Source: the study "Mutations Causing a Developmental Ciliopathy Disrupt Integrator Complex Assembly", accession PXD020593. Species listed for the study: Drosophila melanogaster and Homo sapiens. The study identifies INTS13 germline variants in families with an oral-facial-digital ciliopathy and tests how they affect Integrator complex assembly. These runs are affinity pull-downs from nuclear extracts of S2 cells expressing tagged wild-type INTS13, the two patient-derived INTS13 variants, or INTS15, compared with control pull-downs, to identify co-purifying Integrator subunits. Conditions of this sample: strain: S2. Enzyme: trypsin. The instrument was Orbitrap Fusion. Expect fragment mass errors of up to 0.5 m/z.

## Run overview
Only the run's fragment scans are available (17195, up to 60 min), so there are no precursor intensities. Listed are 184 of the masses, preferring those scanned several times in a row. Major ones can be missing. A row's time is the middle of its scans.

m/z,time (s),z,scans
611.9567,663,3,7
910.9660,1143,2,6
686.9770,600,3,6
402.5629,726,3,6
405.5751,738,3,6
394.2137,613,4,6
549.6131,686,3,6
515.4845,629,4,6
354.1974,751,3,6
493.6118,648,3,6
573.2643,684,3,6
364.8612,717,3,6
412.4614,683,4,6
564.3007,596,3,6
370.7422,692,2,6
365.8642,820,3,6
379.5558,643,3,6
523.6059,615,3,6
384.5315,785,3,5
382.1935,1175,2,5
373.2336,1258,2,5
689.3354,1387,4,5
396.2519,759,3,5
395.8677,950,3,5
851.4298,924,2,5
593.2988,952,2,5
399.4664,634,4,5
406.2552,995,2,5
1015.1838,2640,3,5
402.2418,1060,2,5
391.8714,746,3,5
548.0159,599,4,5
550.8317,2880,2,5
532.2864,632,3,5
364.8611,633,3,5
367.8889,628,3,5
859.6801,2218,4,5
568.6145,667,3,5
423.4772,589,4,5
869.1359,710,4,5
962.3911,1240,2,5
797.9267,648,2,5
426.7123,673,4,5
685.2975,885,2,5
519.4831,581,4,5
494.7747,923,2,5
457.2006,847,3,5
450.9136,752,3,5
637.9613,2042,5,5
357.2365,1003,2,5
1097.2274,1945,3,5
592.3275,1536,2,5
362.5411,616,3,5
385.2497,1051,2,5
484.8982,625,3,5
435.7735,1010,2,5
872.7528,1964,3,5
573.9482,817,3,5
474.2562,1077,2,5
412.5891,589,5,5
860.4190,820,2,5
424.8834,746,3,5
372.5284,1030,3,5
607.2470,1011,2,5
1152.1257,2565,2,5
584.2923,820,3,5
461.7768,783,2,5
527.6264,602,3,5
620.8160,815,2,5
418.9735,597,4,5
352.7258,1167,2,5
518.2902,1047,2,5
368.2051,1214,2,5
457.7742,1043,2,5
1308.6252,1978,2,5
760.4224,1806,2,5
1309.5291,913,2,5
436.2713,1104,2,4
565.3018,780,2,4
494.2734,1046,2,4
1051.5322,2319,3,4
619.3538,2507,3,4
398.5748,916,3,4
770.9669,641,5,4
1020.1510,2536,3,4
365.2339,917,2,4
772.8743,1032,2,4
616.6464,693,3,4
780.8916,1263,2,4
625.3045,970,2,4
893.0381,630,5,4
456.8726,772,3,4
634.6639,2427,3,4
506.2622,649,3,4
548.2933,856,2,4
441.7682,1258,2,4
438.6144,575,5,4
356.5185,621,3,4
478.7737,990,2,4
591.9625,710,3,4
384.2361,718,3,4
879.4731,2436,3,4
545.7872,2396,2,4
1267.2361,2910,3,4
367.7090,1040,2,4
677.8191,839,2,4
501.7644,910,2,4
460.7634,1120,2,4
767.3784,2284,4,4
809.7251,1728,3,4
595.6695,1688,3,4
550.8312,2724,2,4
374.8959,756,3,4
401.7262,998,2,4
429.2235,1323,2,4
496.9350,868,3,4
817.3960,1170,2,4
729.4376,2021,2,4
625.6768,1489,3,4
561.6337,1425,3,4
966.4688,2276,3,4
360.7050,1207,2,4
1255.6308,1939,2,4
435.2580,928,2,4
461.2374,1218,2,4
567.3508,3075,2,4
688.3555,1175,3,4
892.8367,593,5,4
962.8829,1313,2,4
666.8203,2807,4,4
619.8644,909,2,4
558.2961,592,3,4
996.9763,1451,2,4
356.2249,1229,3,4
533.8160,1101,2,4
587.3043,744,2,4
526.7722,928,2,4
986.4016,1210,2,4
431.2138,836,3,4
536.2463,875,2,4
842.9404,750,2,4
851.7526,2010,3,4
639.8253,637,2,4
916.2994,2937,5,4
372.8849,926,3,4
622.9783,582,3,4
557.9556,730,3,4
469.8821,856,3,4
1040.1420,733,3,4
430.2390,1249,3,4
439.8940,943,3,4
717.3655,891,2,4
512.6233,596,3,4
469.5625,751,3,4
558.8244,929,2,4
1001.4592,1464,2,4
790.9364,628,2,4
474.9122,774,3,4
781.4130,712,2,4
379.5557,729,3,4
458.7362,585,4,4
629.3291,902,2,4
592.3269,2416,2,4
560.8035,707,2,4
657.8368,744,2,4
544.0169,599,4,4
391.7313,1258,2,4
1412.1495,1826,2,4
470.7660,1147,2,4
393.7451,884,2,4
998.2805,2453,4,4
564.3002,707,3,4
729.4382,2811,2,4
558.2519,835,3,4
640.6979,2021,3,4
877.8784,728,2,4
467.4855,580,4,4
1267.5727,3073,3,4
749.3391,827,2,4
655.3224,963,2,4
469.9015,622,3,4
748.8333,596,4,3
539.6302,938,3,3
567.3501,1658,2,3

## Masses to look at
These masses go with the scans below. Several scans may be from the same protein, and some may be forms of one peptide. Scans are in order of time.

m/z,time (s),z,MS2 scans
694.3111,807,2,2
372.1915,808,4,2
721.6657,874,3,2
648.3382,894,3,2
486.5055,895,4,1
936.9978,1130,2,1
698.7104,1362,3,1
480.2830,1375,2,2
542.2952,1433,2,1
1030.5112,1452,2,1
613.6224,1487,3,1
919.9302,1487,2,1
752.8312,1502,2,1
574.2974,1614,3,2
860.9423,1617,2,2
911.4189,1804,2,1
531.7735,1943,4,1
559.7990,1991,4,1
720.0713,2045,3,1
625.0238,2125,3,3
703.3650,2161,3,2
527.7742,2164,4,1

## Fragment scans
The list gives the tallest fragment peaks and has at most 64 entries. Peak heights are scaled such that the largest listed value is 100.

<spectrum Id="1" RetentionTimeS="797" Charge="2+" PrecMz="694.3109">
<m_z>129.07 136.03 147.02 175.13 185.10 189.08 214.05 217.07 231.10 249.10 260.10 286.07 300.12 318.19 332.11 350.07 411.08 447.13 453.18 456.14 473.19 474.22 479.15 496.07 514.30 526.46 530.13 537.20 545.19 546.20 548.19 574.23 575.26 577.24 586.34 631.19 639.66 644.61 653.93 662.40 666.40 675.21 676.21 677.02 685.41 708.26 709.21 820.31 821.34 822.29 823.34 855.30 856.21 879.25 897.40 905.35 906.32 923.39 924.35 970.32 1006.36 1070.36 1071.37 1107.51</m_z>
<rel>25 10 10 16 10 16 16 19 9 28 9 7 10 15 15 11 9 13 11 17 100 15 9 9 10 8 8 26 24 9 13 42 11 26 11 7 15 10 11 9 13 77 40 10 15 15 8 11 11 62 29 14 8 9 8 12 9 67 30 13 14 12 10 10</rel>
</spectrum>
Leading candidate: SETM[Oxidation]TFTTPSNR (confidence 0.99)
From: Replication factor C subunit 3 (RfC38, Q7KLW6)
Fragment annotation:
y(1): 175.13
a(2): 189.08
b(2): 217.07
b(3)-H2O: 300.12
b(3): 318.19
b(4)-H2O: 447.13
y(4)-NH3: 456.14
y(4): 473.19
y(4) M+1: 474.22
b(5)-H2O: 548.19
y(5): 574.23
y(5) M+1: 575.26
y(10)^2+: 586.34
y(6): 675.21
y(6) M+1: 676.21
prec-H2O^2+: 685.41
y(7): 822.29
y(7) M+1: 823.34
b(8)-H2O: 897.40
y(8)-H2O: 905.35
y(8)-H2O M+1: 906.32
y(8): 923.39
y(8) M+1: 924.35
y(9): 1070.36
y(9) M+1: 1071.37

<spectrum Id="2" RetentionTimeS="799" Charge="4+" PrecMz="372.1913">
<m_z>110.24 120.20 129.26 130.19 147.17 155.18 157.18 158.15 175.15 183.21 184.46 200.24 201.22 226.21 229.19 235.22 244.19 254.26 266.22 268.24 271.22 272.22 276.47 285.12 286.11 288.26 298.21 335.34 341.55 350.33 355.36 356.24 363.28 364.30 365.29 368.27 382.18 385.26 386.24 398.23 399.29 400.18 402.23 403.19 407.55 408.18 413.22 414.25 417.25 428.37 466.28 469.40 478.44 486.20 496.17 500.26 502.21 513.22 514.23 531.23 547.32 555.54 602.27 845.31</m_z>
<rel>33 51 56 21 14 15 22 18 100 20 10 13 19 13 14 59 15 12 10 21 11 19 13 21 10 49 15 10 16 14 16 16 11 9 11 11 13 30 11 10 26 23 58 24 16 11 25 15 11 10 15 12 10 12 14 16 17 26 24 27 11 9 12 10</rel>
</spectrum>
Leading candidate: LDFHKDQAENLR (confidence 0.99)
From: Replication factor C subunit 3 (RfC38, Q7KLW6)
Fragment annotation:
immonium H: 110.24
immonium F: 120.20
y(1): 175.15
b(2): 229.19
y(2): 288.26
y(3): 402.23
b(8)^2+ or y(8)-H2O^2+: 478.44
b(4): 513.22
y(4): 531.23
y(5): 602.27
y(7): 845.31

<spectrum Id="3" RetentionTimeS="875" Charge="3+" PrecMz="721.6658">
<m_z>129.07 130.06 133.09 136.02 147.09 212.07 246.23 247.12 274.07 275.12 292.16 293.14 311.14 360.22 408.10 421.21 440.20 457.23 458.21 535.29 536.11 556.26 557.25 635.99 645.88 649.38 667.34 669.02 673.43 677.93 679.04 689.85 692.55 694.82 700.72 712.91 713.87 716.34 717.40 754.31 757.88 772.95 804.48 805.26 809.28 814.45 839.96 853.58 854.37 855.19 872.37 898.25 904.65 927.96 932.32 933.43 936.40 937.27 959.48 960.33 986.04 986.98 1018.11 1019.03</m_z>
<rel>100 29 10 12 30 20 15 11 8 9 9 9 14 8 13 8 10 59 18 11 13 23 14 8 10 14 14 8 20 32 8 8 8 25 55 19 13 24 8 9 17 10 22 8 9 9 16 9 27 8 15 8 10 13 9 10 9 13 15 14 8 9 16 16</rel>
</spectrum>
Leading candidate: KYEDIC[Carbamidomethyl]PSTHNM[Oxidation]DVPNVK (confidence 0.99)
From: Eukaryotic translation initiation factor 5A (eEF5, Q9GU68)
Fragment annotation:
y(1)-H2O: 129.07
immonium Y: 136.02
y(1): 147.09
y(2): 246.23
b(2)-H2O: 274.07
b(2)-NH3: 275.12
b(2): 292.16
y(3): 360.22
b(3): 421.21
y(4)-NH3: 440.20
y(4): 457.23
y(4) M+1: 458.21
y(9)^2+: 535.29
b(4): 536.11
y(5): 556.26
b(5): 649.38
y(12)-H2O^2+: 669.02
b(11)^2+: 673.43
y(12)^2+: 677.93
y(13)^2+: 757.88
b(13)^2+: 804.48
b(6): 809.28
y(14)^2+: 814.45
y(15)^2+: 872.37
y(8): 932.32
y(16)^2+: 936.40
b(16)^2+: 959.48
y(17)^2+: 1018.11

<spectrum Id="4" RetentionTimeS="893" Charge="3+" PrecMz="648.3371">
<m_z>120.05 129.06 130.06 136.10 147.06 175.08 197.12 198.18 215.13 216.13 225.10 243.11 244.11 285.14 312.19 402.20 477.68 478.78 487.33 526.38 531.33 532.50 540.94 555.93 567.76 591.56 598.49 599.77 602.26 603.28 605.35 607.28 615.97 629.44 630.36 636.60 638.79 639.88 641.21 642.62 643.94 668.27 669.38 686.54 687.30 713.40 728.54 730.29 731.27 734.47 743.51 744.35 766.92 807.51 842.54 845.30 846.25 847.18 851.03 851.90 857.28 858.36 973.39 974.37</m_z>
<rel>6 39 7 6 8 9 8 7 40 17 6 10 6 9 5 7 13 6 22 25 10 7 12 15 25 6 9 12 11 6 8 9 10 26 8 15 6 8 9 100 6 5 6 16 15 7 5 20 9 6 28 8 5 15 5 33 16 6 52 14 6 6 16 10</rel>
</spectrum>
Against scan 2, this peptide measures about 457.25 Da heavier. Recurring here: scan 2's y(1), y(3), y(4), y(5) and y(7).
Leading candidate: ELSKLDFHKDQAENLR (confidence 0.99)
From: Replication factor C subunit 3 (RfC38, Q7KLW6)
Fragment annotation:
immonium F: 120.05
y(1): 175.08
a(2): 215.13
b(2)-H2O: 225.10
b(2): 243.11
y(3): 402.20
y(8)^2+: 487.33
y(4): 531.33
b(9)-H2O^2+: 540.94
y(9)^2+: 555.93
y(14)^3+: 567.76
y(5): 602.26
y(5) M+1: 603.28
y(15)^3+: 605.35
b(10)^2+: 607.28
y(10)^2+: 629.44
prec-H2O^3+: 642.62
b(6)-H2O: 668.27
y(6): 730.29
y(6) M+1: 731.27
y(12)-H2O^2+: 734.47
y(12)^2+: 743.51
y(13)^2+: 807.51
y(7): 845.30
y(7) M+1: 846.25
y(14)^2+: 851.03
y(8): 973.39
y(8) M+1: 974.37

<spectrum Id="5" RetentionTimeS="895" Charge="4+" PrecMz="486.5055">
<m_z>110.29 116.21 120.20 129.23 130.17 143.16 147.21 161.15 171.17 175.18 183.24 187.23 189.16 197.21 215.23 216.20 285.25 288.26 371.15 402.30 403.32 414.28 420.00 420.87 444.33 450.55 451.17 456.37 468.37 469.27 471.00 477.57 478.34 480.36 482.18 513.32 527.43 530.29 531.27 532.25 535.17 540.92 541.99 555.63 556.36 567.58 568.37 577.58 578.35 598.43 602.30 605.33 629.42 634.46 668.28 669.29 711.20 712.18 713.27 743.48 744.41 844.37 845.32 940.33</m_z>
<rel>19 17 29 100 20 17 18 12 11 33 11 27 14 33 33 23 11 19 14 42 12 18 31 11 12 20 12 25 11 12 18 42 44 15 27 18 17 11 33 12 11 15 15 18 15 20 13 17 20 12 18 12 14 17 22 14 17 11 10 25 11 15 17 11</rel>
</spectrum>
Same neutral mass as scan 4, in a different charge state and at about the same time. Shared peaks include scan 4's y(1), y(3), y(4), y(5), y(7), y(10)^2+ and y(12)^2+.
Leading candidate: ELSKLDFHKDQAENLR (confidence 0.99)
From: Replication factor C subunit 3 (RfC38, Q7KLW6)
Fragment annotation:
immonium H: 110.29
immonium F: 120.20
y(1): 175.18
a(2): 215.23
y(2): 288.26
y(3): 402.30
y(3) M+1: 403.32
y(10)^3+: 420.00
y(8)-H2O^2+: 478.34
prec-H2O^4+: 482.18
y(4)-H2O: 513.32
y(4): 531.27
y(4) M+1: 532.25
y(5): 602.30
y(10)^2+: 629.42
y(12)^2+: 743.48
y(7): 845.32

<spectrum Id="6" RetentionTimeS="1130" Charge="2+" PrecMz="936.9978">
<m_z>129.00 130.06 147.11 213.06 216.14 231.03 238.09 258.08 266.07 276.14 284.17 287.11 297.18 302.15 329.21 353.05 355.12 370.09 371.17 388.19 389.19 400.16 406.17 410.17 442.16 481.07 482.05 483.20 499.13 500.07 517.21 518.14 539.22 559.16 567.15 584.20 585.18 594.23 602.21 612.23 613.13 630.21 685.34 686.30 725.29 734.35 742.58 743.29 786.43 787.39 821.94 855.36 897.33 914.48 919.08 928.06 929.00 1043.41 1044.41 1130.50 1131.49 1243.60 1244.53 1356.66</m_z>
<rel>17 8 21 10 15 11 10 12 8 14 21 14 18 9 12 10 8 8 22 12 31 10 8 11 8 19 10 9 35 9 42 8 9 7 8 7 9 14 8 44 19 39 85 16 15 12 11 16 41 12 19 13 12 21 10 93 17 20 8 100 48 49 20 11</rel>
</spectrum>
Leading candidate: ETASQIISEQTPAKLEK (confidence 0.98)
From: Replication factor C subunit 3 (RfC38, Q7KLW6)
Fragment annotation:
y(1)-H2O: 129.00
y(1): 147.11
b(2)-H2O: 213.06
b(2): 231.03
y(2)-H2O: 258.08
y(2): 276.14
b(3): 302.15
y(3)-H2O or b(4)-H2O: 371.17
y(3): 389.19
b(5)-H2O: 499.13
y(4): 517.21
y(4) M+1: 518.14
a(6): 602.21
b(6)-H2O: 612.23
b(6): 630.21
y(6): 685.34
y(6) M+1: 686.30
b(7)-H2O: 725.29
b(7): 743.29
y(7): 786.43
y(7) M+1: 787.39
y(15)^2+: 821.94
y(8): 914.48
prec-H2O^2+: 928.06
y(9): 1043.41
y(9) M+1: 1044.41
y(10): 1130.50
y(10) M+1: 1131.49
y(11): 1243.60
y(11) M+1: 1244.53
y(12): 1356.66

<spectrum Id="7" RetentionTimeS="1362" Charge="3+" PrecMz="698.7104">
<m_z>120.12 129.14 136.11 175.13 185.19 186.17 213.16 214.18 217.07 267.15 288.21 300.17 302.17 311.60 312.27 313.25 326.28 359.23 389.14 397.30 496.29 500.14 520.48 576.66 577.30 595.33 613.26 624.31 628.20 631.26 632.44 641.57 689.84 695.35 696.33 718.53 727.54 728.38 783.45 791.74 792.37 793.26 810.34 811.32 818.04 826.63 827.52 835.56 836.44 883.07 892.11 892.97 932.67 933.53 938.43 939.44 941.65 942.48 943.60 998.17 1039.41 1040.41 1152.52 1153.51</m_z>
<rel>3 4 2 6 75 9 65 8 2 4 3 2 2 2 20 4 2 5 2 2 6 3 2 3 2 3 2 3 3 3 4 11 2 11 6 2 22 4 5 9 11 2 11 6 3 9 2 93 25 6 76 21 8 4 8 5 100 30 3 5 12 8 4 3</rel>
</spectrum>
Leading candidate: VIVISEGDELTKDAQHALR (confidence 0.99)
From: Replication factor C subunit 3 (RfC38, Q7KLW6)
Fragment annotation:
y(1): 175.13
a(2): 185.19
b(2): 213.16
y(2): 288.21
b(3): 312.27
y(3): 359.23
y(4): 496.29
y(9)^2+: 520.48
y(5): 624.31
y(11)^2+: 641.57
y(6): 695.35
y(6) M+1: 696.33
y(13)^2+: 727.54
y(14)^2+ or b(15)-NH3^2+: 791.74
y(7): 810.34
y(7) M+1: 811.32
y(15)-H2O^2+: 826.63
y(15)^2+: 835.56
y(16)^2+: 892.11
y(8): 938.43
y(8) M+1: 939.44
y(17)^2+: 941.65
y(18)^2+: 998.17

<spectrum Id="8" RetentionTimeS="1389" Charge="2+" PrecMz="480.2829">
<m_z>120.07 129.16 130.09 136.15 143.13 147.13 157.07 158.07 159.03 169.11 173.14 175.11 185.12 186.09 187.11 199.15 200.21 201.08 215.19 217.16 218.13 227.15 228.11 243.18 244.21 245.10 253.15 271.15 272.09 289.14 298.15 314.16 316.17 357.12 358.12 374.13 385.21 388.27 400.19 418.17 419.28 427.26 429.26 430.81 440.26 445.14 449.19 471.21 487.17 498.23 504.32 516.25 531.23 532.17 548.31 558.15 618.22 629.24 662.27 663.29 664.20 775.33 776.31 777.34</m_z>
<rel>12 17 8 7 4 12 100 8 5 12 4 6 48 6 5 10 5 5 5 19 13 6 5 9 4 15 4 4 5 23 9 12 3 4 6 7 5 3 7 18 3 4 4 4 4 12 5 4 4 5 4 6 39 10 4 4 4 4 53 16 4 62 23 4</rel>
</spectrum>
Leading candidate: ALLMLEAAK (confidence 0.99)
From: Replication factor C subunit 3 (RfC38, Q7KLW6)
Fragment annotation:
y(1): 147.13
a(2): 157.07
b(2): 185.12
y(2): 218.13
y(3)-H2O: 271.15
y(3)-NH3: 272.09
y(3): 289.14
b(3): 298.15
y(4)-H2O: 400.19
y(4): 418.17
y(4) M+1: 419.28
b(4): 429.26
y(5): 531.23
y(5) M+1: 532.17
y(6): 662.27
y(6) M+1: 663.29
y(7): 775.33
y(7) M+1: 776.31

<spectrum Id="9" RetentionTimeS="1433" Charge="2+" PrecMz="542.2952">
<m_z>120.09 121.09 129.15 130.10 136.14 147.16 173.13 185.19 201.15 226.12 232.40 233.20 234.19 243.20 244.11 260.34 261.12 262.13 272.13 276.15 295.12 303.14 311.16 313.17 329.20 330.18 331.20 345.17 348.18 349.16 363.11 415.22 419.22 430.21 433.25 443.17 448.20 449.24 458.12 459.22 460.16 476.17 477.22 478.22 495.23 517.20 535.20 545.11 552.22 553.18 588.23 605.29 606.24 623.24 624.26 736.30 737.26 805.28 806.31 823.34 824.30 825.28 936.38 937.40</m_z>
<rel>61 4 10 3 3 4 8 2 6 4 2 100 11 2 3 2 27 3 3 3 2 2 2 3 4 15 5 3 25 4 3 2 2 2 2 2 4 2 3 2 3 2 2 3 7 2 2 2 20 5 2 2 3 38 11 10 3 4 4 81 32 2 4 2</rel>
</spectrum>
Leading candidate: FISIAGFSNK (confidence 0.99)
From: THO complex subunit 6 (thoc6, Q9VTV1)
Fragment annotation:
y(1)-H2O: 129.15
y(1): 147.16
a(2): 233.20
y(2) or b(2): 261.12
b(3)-H2O or y(3)-H2O: 330.18
b(3) or y(3): 348.18
b(4)-H2O: 443.17
y(4)-H2O: 477.22
y(4)-NH3: 478.22
y(4): 495.23
y(5)-NH3: 535.20
y(5): 552.22
y(5) M+1: 553.18
y(6)-H2O: 605.29
y(6)-NH3: 606.24
y(6): 623.24
y(6) M+1: 624.26
y(7) or b(7): 736.30
y(8): 823.34
y(8) M+1: 824.30
y(9): 936.38
b(9): 937.40

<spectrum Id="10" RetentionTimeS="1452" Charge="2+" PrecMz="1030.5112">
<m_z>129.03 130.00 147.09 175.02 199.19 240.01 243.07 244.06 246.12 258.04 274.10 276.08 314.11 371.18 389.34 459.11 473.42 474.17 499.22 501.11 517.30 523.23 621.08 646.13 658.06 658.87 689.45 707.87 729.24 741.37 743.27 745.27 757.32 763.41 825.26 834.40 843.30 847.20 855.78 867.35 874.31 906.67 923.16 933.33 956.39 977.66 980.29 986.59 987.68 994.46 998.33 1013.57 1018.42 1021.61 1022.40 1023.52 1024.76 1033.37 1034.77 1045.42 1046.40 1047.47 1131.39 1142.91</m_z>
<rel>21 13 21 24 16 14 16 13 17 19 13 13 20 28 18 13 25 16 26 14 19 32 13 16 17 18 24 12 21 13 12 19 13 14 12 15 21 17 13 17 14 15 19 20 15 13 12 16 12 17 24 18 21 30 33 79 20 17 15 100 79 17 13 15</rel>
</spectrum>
Leading candidate: RVDQTNELTEEVEQLEK (confidence 0.99)
From: LD16083p (kay-RA, C4JC86)
Fragment annotation:
y(1)-H2O or a(1): 129.03
y(1): 147.09
y(2): 276.08
b(3): 371.18
y(3): 389.34
b(4): 499.22
y(4): 517.30
y(6): 745.27
b(7): 843.30
y(7): 874.31
b(8): 956.39
prec-H2O^2+: 1021.61
prec-NH3^2+: 1022.40

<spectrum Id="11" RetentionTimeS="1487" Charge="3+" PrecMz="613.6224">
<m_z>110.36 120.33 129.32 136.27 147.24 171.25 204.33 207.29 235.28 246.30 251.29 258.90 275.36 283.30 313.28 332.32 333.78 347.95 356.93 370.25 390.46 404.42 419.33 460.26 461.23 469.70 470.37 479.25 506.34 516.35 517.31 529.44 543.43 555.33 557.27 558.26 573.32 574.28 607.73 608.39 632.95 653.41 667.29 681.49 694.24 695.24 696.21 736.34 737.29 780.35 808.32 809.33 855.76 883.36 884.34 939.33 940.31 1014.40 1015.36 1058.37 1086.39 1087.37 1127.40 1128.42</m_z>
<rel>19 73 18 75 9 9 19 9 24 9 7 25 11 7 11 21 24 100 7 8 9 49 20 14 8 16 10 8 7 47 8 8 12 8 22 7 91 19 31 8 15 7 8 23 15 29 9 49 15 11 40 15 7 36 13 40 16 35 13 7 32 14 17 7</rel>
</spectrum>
Leading candidate: QSDFPHLMFYGPSGAGK (confidence 0.99)
From: Replication factor C subunit 3 (RfC38, Q7KLW6)
Fragment annotation:
immonium H: 110.36
immonium F: 120.33
immonium Y: 136.27
y(1): 147.24
y(2): 204.33
y(6)^2+: 258.90
y(3): 275.36
b(3)-H2O: 313.28
y(4): 332.32
b(6)^2+: 356.93
y(5): 419.33
b(4)-H2O: 460.26
y(6): 516.35
y(6) M+1: 517.31
b(9)-H2O^2+: 543.43
b(5)-H2O: 557.27
y(7): 573.32
y(7) M+1: 574.28
prec-H2O^3+: 607.73
y(12)^2+: 632.95
b(11)-H2O^2+: 653.41
y(13)^2+: 681.49
b(6)-H2O: 694.24
b(6)-NH3: 695.24
b(6)-NH3 M+1: 696.21
y(8): 736.34
y(8) M+1: 737.29
b(7)-NH3: 808.32
b(7)-NH3 M+1: 809.33
y(16)^2+: 855.76
y(9): 883.36
y(9) M+1: 884.34
y(10): 1014.40
y(10) M+1: 1015.36
y(11): 1127.40
y(11) M+1: 1128.42

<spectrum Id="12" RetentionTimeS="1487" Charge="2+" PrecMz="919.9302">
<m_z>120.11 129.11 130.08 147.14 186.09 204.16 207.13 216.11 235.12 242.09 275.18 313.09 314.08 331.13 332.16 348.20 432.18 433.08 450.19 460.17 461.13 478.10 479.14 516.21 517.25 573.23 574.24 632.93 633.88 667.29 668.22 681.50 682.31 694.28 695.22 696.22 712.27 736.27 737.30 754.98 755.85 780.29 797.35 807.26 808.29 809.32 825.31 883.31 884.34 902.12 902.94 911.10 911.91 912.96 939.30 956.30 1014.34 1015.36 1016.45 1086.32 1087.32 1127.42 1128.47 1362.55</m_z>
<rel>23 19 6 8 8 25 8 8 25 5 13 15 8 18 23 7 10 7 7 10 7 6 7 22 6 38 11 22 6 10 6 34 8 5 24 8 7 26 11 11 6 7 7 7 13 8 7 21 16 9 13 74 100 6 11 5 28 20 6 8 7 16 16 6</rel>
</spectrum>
Same neutral mass as scan 11, in a different charge state and at about the same time. Recurring here: scan 11's y(6), y(7), y(8), y(9), y(10), y(11), y(12)^2+ and y(13)^2+.
Leading candidate: QSDFPHLMFYGPSGAGK (confidence 0.99)
From: Replication factor C subunit 3 (RfC38, Q7KLW6)
Fragment annotation:
immonium F: 120.11
y(1)-H2O: 129.11
y(1): 147.14
y(2)-H2O: 186.09
y(2): 204.16
b(2): 216.11
y(3): 275.18
b(3)-H2O: 313.09
b(3): 331.13
y(4): 332.16
a(4): 450.19
b(4)-H2O: 460.17
b(4): 478.10
y(6): 516.21
y(6) M+1: 517.25
y(7): 573.23
y(7) M+1: 574.24
y(12)^2+: 632.93
y(13)^2+: 681.50
b(6)-H2O: 694.28
b(6)-NH3: 695.22
b(6)-NH3 M+1: 696.22
b(6): 712.27
y(8): 736.27
y(8) M+1: 737.30
y(14)^2+: 754.98
a(7): 797.35
b(7)-H2O: 807.26
b(7)-NH3: 808.29
b(7)-NH3 M+1: 809.32
b(7): 825.31
y(9): 883.31
prec-H2O^2+: 911.10
prec-NH3^2+: 911.91
b(8)-NH3: 939.30
b(8): 956.30
y(10): 1014.34
y(10) M+1: 1015.36
b(9)-NH3: 1086.32
y(11): 1127.42

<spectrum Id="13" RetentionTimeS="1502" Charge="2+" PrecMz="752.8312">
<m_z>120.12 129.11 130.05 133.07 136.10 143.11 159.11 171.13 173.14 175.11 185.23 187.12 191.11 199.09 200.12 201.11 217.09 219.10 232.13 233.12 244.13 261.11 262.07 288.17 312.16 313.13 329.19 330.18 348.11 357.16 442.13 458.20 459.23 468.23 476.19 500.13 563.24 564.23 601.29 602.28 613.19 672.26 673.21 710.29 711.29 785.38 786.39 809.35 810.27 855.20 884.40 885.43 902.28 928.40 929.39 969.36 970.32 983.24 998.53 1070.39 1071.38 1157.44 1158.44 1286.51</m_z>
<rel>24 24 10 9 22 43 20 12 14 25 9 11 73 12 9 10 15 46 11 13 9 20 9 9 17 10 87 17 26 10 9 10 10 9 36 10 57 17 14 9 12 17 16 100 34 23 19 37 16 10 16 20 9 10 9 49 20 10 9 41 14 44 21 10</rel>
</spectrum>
Leading candidate: SMESTC[Carbamidomethyl]VFSFPGR (confidence 0.99)
From: THO complex subunit 6 (thoc6, Q9VTV1)
Fragment annotation:
immonium F: 120.12
y(1): 175.11
a(2): 191.11
b(2): 219.10
y(2): 232.13
y(3): 329.19
b(3): 348.11
y(4)-H2O: 458.20
y(4): 476.19
y(5): 563.24
y(5) M+1: 564.23
y(6): 710.29
y(6) M+1: 711.29
y(7): 809.35
y(7) M+1: 810.27
y(8): 969.36
y(8) M+1: 970.32
y(9): 1070.39
y(9) M+1: 1071.38
y(10): 1157.44
y(10) M+1: 1158.44
y(11): 1286.51

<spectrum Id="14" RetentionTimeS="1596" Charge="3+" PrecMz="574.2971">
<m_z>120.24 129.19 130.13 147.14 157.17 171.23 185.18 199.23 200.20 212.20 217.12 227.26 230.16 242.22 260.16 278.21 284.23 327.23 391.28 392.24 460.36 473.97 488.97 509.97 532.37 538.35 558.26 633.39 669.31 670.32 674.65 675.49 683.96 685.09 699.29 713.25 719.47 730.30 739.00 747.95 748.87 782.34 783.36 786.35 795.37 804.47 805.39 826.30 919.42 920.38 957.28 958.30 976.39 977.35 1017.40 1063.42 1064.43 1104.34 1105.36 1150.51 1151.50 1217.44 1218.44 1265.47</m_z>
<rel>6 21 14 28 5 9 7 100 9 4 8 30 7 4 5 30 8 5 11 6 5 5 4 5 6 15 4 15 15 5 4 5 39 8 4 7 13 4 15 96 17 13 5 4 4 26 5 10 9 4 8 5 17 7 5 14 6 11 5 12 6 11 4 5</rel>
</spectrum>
Leading candidate: ILGATDSSGHLMFLMK (confidence 0.99)
From: GM01918p (HP1b, Q95SE0)
Fragment annotation:
immonium F: 120.24
y(1)-H2O: 129.19
y(1): 147.14
a(2): 199.23
b(2): 227.26
y(2)-H2O: 260.16
y(2): 278.21
b(3): 284.23
a(4): 327.23
y(3): 391.28
y(7)^2+: 460.36
y(8)^2+: 488.97
y(9)^2+: 532.37
y(4): 538.35
y(11)^2+: 633.39
y(5): 669.31
y(5) M+1: 670.32
y(12)^2+: 683.96
y(13)^2+: 719.47
y(14)-H2O^2+: 739.00
y(14)^2+: 747.95
y(6): 782.34
y(6) M+1: 783.36
y(15)-H2O^2+: 795.37
y(15)^2+: 804.47
y(7): 919.42
y(7) M+1: 920.38
y(8): 976.39
y(8) M+1: 977.35
y(9): 1063.42
y(9) M+1: 1064.43
y(10): 1150.51
y(10) M+1: 1151.50
y(11): 1265.47

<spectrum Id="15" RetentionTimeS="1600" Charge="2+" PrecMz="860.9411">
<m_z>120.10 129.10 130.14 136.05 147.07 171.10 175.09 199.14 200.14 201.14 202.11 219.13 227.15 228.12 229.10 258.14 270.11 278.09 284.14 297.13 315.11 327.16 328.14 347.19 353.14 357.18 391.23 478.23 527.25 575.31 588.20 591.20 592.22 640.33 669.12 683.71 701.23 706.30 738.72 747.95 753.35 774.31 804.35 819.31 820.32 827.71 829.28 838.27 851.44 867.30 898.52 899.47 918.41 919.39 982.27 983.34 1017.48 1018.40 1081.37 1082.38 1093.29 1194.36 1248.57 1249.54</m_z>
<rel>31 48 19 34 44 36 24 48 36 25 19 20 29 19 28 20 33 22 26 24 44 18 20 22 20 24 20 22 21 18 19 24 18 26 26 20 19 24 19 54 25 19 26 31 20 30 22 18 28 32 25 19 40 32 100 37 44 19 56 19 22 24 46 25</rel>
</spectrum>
The same neutral mass as scan 14, in a different charge state and at about the same time. Shared peaks include scan 14's b(3), y(1), y(2), y(3), y(5), y(12)^2+, y(14)^2+ and y(15)^2+.
Leading candidate: ILGATDSSGHLMFLMK (confidence 0.99)
From: GM01918p (HP1b, Q95SE0)
Fragment annotation:
immonium F: 120.10
y(1)-H2O: 129.10
y(1): 147.07
a(2): 199.14
b(2): 227.15
y(2): 278.09
b(3): 284.14
a(4): 327.16
y(3): 391.23
b(7)-H2O: 640.33
y(5): 669.12
y(12)^2+: 683.71
y(14)^2+: 747.95
y(15)^2+: 804.35

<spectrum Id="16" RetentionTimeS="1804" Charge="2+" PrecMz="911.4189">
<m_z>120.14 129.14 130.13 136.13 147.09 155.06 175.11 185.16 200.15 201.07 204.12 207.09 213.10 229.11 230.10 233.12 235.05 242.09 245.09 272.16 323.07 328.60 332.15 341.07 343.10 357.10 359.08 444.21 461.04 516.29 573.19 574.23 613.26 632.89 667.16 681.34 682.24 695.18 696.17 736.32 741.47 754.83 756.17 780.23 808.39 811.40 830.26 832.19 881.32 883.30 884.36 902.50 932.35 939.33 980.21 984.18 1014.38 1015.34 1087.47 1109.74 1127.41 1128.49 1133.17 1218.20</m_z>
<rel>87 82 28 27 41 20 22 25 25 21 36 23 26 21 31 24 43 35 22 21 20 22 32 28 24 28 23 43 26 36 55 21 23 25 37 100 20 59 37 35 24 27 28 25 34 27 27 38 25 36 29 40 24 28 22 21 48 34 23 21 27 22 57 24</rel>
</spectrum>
Against scan 11, the neutral mass is about 17.02 Da lighter. Recurring here: that scan's y(6), y(7), y(8), y(9), y(10), y(11), y(12)^2+ and y(13)^2+.
Leading candidate: [Gln->pyro-Glu]-QSDFPHLMFYGPSGAGK (confidence 0.99)
From: Replication factor C subunit 3 (RfC38, Q7KLW6)
Fragment annotation:
immonium F: 120.14
y(1)-H2O: 129.14
immonium Y: 136.13
y(1): 147.09
y(2): 204.12
y(4): 332.15
b(4)-NH3: 444.21
b(4): 461.04
y(6): 516.29
y(7): 573.19
y(7) M+1: 574.23
y(12)^2+: 632.89
y(13)^2+: 681.34
b(6): 695.18
y(8): 736.32
y(14)^2+: 754.83
a(7): 780.23
b(7): 808.39
y(9): 883.30
prec-H2O^2+: 902.50
b(8): 939.33
y(10): 1014.38
y(10) M+1: 1015.34
y(11): 1127.41
y(11) M+1: 1128.49

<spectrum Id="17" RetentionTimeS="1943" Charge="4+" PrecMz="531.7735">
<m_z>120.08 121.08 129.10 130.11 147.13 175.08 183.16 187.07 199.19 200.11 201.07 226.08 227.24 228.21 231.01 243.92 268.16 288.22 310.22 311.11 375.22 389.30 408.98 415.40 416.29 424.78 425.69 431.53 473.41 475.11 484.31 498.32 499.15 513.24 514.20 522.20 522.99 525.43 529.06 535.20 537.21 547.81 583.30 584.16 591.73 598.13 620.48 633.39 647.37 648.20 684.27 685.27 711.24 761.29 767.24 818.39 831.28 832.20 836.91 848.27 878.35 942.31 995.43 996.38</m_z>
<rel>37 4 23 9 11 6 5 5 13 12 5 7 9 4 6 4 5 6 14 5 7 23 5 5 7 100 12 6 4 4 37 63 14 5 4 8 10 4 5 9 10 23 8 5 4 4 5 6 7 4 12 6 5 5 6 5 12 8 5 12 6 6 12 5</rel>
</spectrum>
Leading candidate: HIFHLEAFVAQFM[Oxidation]NIYK (confidence 0.99)
From: Replication factor C subunit 3 (RfC38, Q7KLW6)
Fragment annotation:
immonium F: 120.08
y(1)-H2O: 129.10
y(1): 147.13
b(4)^2+: 268.16
y(2): 310.22
b(6)^2+ or b(10)^3+: 389.30
b(7)^2+: 424.78
b(8)^2+: 498.32
b(4): 535.20
y(4): 537.21
b(9)^2+: 547.81
b(10)^2+: 583.30
b(11)^2+: 647.37
y(5): 684.27
y(5) M+1: 685.27
y(6): 831.28
y(6) M+1: 832.20
b(7): 848.27
b(8): 995.43
b(8) M+1: 996.38

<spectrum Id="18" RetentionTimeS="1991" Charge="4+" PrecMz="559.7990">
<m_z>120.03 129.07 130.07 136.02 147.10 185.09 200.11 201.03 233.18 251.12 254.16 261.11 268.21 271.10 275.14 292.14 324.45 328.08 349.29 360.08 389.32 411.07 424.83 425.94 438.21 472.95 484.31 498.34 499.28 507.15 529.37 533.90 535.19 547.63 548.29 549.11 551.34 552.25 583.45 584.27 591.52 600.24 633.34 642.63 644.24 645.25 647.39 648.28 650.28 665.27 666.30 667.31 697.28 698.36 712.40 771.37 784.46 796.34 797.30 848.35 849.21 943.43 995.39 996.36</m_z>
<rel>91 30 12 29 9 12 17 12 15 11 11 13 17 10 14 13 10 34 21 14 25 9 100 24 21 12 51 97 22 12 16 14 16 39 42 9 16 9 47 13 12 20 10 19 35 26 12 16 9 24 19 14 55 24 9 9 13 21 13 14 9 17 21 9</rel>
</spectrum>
Against scan 17, this peptide measures about 112.10 Da heavier. The peaks in common include that scan's b(4)^2+, b(7), b(7)^2+, b(8), b(8)^2+, b(9)^2+, b(10)^2+ and y(1). Moved by the same mass: that scan's y(5) to 796.34 (y(6) here), y(6) to 943.43 (y(7) here).
Leading candidate: HIFHLEAFVAQFMNIYKK (confidence 0.99)
From: Replication factor C subunit 3 (RfC38, Q7KLW6)
Fragment annotation:
immonium F: 120.03
y(1)-H2O: 129.07
immonium Y: 136.02
y(1): 147.10
b(2): 251.12
b(4)^2+: 268.21
y(2): 275.14
b(6)^2+ or b(10)^3+: 389.32
b(7)^2+: 424.83
y(3): 438.21
b(8)^2+: 498.34
b(4): 535.19
b(9)^2+: 548.29
y(4): 551.34
b(10)^2+: 583.45
b(11)^2+ or y(5)-H2O: 647.39
b(5): 648.28
y(5): 665.27
b(17)^3+: 697.28
y(6): 796.34
y(6) M+1: 797.30
b(7): 848.35
b(7) M+1: 849.21
y(7): 943.43
b(8): 995.39
b(8) M+1: 996.36

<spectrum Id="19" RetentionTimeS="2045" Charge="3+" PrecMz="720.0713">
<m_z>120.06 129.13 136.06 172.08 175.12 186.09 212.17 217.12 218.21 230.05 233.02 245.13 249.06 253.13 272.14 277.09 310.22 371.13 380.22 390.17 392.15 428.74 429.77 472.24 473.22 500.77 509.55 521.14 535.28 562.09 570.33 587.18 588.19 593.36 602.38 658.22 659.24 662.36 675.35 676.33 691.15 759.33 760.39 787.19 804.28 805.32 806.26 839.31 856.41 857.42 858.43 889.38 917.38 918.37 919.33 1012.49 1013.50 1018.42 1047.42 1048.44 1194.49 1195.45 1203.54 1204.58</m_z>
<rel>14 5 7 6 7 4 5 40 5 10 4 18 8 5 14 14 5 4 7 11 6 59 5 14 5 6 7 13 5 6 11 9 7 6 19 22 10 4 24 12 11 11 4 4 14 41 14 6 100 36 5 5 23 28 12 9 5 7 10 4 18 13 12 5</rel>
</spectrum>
Leading candidate: ERLYELLTQGVPPNLIFR (confidence 0.99)
From: Replication factor C subunit 3 (RfC38, Q7KLW6)
Fragment annotation:
immonium F: 120.06
immonium Y: 136.06
y(1): 175.12
a(3): 371.13
y(6)^2+: 380.22
y(7)^2+: 428.74
b(10)-H2O^2+: 593.36
b(10)^2+: 602.38
y(5): 662.36
b(5): 691.15
y(6): 759.33
y(6) M+1: 760.39
b(6): 804.28
y(7)-NH3: 839.31
y(7): 856.41
y(7) M+1: 857.42
a(7): 889.38
b(7): 917.38
y(9): 1012.49
y(9) M+1: 1013.50
b(8): 1018.42
b(10): 1203.54
b(10) M+1: 1204.58

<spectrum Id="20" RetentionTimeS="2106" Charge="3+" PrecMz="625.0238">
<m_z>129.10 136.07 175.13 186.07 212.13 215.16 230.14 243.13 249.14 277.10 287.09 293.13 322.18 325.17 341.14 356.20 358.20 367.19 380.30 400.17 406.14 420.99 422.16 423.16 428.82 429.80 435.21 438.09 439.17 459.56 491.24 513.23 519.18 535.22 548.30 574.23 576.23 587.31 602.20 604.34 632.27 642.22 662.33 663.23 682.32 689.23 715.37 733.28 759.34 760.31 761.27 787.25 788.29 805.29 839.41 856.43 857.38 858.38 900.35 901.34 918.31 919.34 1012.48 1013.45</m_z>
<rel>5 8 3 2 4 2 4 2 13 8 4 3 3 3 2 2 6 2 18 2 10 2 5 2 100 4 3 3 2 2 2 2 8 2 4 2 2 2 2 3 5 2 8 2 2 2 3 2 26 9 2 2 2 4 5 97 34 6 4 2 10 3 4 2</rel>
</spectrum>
Relative to scan 19, the neutral mass is about 285.14 Da lighter. Shared peaks include scan 19's y(1), y(5), y(6), y(6)^2+, y(7), y(7)^2+ and y(9). Moved by the same mass: that scan's b(5) to 406.14 (b(3) here), b(6) to 519.18 (b(4) here), b(7) to 632.27 (b(5) here), b(8) to 733.28 (b(6) here), b(10) to 918.31 (b(8) here).
Leading candidate: LYELLTQGVPPNLIFR (confidence 0.99)
From: Replication factor C subunit 3 (RfC38, Q7KLW6)
Fragment annotation:
immonium Y: 136.07
y(1): 175.13
a(2): 249.14
b(2): 277.10
y(2): 322.18
y(6)^2+: 380.30
b(3): 406.14
y(7)^2+: 428.82
y(3): 435.21
b(4): 519.18
y(4): 548.30
a(5): 604.34
b(5): 632.27
y(5): 662.33
b(6)-H2O: 715.37
b(6): 733.28
y(6): 759.34
y(6) M+1: 760.31
y(7)-NH3: 839.41
y(7): 856.43
y(7) M+1: 857.38
b(8)-H2O: 900.35
b(8): 918.31
b(8) M+1: 919.34
y(9): 1012.48
y(9) M+1: 1013.45

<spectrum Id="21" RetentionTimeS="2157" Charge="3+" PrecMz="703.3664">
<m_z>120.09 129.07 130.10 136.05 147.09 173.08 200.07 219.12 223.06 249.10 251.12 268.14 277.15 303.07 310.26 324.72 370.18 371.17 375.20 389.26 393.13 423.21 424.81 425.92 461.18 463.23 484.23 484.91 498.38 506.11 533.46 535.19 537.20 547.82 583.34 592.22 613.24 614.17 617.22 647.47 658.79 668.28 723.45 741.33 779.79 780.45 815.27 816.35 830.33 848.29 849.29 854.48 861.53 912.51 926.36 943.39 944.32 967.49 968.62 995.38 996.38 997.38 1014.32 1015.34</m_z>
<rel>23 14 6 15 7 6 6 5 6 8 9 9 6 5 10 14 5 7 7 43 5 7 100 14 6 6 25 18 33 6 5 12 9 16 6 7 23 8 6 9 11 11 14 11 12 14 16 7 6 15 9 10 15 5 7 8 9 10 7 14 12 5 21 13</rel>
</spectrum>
Relative to scan 17, the neutral mass is about 15.99 Da lighter. Recurring here: that scan's b(7)^2+, b(8), b(8)^2+, b(9)^2+, b(10)^2+, b(11)^2+, y(1) and y(4). Shifted by that mass: scan 17's y(5) to 668.28, y(6) to 815.27.
Leading candidate: HIFHLEAFVAQFMNIYK (confidence 0.99)
From: Replication factor C subunit 3 (RfC38, Q7KLW6)
Fragment annotation:
immonium F: 120.09
y(1)-H2O: 129.07
immonium Y: 136.05
y(1): 147.09
a(2): 223.06
b(2): 251.12
b(4)^2+: 268.14
b(5)^2+: 324.72
a(3): 370.18
b(6)^2+ or b(10)^3+: 389.26
y(3): 423.21
b(7)^2+: 424.81
b(8)^2+: 498.38
b(4): 535.19
y(4): 537.20
b(9)^2+: 547.82
b(10)^2+: 583.34
b(11)^2+: 647.47
y(5): 668.28
y(6): 815.27
y(6) M+1: 816.35
b(7)-H2O: 830.33
b(7): 848.29
b(7) M+1: 849.29
y(7)-NH3: 926.36
y(7): 943.39
b(8): 995.38
y(8): 1014.32
y(8) M+1: 1015.34

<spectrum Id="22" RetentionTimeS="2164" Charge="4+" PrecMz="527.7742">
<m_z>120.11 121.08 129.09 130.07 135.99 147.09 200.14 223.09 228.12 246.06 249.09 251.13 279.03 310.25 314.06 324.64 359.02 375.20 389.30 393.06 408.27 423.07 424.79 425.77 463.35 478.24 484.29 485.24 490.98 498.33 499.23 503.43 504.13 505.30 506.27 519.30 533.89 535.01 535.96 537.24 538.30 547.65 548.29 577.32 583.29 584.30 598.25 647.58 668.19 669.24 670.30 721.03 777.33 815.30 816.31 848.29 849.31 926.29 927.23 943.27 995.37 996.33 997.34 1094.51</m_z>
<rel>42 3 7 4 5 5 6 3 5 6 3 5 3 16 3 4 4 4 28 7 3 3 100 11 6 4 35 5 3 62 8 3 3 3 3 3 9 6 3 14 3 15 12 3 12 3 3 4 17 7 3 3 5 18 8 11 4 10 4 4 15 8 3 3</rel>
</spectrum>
The same neutral mass as scan 21, at another charge and at about the same time. The peaks in common include scan 21's b(9)^2+, b(10)^2+, y(1), y(3), y(4), y(5), y(6) and y(7).
Leading candidate: HIFHLEAFVAQFMNIYK (confidence 0.99)
From: Replication factor C subunit 3 (RfC38, Q7KLW6)
Fragment annotation:
immonium F: 120.11
immonium Y: 135.99
y(1): 147.09
a(2): 223.09
b(2): 251.13
y(2): 310.25
b(5)^2+: 324.64
b(6)^2+ or b(10)^3+: 389.30
y(3): 423.07
b(7)^2+: 424.79
b(8)^2+: 498.33
y(4): 537.24
y(4) M+1: 538.30
b(9)^2+: 547.65
b(10)^2+: 583.29
y(5): 668.19
y(5) M+1: 669.24
b(6): 777.33
y(6): 815.30
y(6) M+1: 816.31
b(7): 848.29
b(7) M+1: 849.31
y(7)-NH3: 926.29
y(7)-NH3 M+1: 927.23
y(7): 943.27
b(8): 995.37
b(8) M+1: 996.33
b(9): 1094.51

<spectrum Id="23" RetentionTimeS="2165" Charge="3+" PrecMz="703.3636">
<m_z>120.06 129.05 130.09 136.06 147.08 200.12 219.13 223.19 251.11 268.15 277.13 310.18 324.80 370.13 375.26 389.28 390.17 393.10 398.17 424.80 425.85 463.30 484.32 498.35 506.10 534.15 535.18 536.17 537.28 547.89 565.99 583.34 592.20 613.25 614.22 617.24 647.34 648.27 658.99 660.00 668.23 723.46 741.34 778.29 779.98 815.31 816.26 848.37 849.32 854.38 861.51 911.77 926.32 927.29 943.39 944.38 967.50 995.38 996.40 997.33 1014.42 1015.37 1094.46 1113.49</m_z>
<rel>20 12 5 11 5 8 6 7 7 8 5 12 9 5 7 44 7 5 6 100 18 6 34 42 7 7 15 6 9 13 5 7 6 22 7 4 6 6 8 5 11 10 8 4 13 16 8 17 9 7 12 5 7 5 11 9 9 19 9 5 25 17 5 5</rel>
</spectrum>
The same neutral mass as scan 22, at another charge and at about the same time. The peaks in common include scan 22's b(9)^2+, b(10)^2+, y(1), y(2), y(4), y(5), y(6) and y(7).
Leading candidate: HIFHLEAFVAQFMNIYK (confidence 0.99)
From: Replication factor C subunit 3 (RfC38, Q7KLW6)
Fragment annotation:
immonium F: 120.06
y(1)-H2O: 129.05
immonium Y: 136.06
y(1): 147.08
b(2): 251.11
b(4)^2+: 268.15
y(2): 310.18
b(5)^2+: 324.80
a(3): 370.13
b(6)^2+ or b(10)^3+: 389.28
b(3): 398.17
b(7)^2+: 424.80
b(8)^2+: 498.35
b(4): 535.18
b(4) M+1: 536.17
y(4): 537.28
b(9)^2+: 547.89
b(10)^2+: 583.34
b(11)^2+: 647.34
y(5): 668.23
y(6): 815.31
y(6) M+1: 816.26
b(7): 848.37
b(7) M+1: 849.32
y(7)-NH3: 926.32
y(7)-NH3 M+1: 927.29
y(7): 943.39
y(7) M+1: 944.38
b(8): 995.38
b(8) M+1: 996.40
y(8): 1014.42
y(8) M+1: 1015.37
b(9): 1094.46
y(9): 1113.49

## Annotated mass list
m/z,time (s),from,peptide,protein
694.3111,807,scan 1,SETM[Oxidation]TFTTPSNR,RfC38
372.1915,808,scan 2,LDFHKDQAENLR,RfC38
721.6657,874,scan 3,KYEDIC[Carbamidomethyl]PSTHNM[Oxidation]DVPNVK,eEF5
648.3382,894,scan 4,ELSKLDFHKDQAENLR,RfC38
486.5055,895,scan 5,ELSKLDFHKDQAENLR,RfC38
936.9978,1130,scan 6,ETASQIISEQTPAKLEK,RfC38
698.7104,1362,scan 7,VIVISEGDELTKDAQHALR,RfC38
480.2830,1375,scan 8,ALLMLEAAK,RfC38
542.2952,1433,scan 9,FISIAGFSNK,thoc6
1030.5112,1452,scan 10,RVDQTNELTEEVEQLEK,kay-RA
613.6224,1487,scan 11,QSDFPHLMFYGPSGAGK,RfC38
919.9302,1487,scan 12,QSDFPHLMFYGPSGAGK,RfC38
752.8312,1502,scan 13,SMESTC[Carbamidomethyl]VFSFPGR,thoc6
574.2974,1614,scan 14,ILGATDSSGHLMFLMK,HP1b
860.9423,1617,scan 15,ILGATDSSGHLMFLMK,HP1b
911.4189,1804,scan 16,[Gln->pyro-Glu]-QSDFPHLMFYGPSGAGK,RfC38
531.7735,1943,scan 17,HIFHLEAFVAQFM[Oxidation]NIYK,RfC38
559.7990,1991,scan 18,HIFHLEAFVAQFMNIYKK,RfC38
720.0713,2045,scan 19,ERLYELLTQGVPPNLIFR,RfC38
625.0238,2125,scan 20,LYELLTQGVPPNLIFR,RfC38
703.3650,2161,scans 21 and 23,HIFHLEAFVAQFMNIYK,RfC38
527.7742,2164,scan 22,HIFHLEAFVAQFMNIYK,RfC38

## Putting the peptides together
- Scans 1, 2, 4, 5, 6, 7, 8, 11, 12, 16, 17, 18, 19, 20, 21, 22 and 23: 11 peptides of Replication factor C subunit 3 (RfC38, Q7KLW6). These scans cover residues 51-66, 71-87, 108-119, 170-188, 265-273, 296-312, 315-332 and 367-384 of its 395 residues.
- Scans 9 and 13: 2 peptides of THO complex subunit 6 (thoc6, Q9VTV1). These scans cover residues 234-246 and 298-307 of its 350 residues.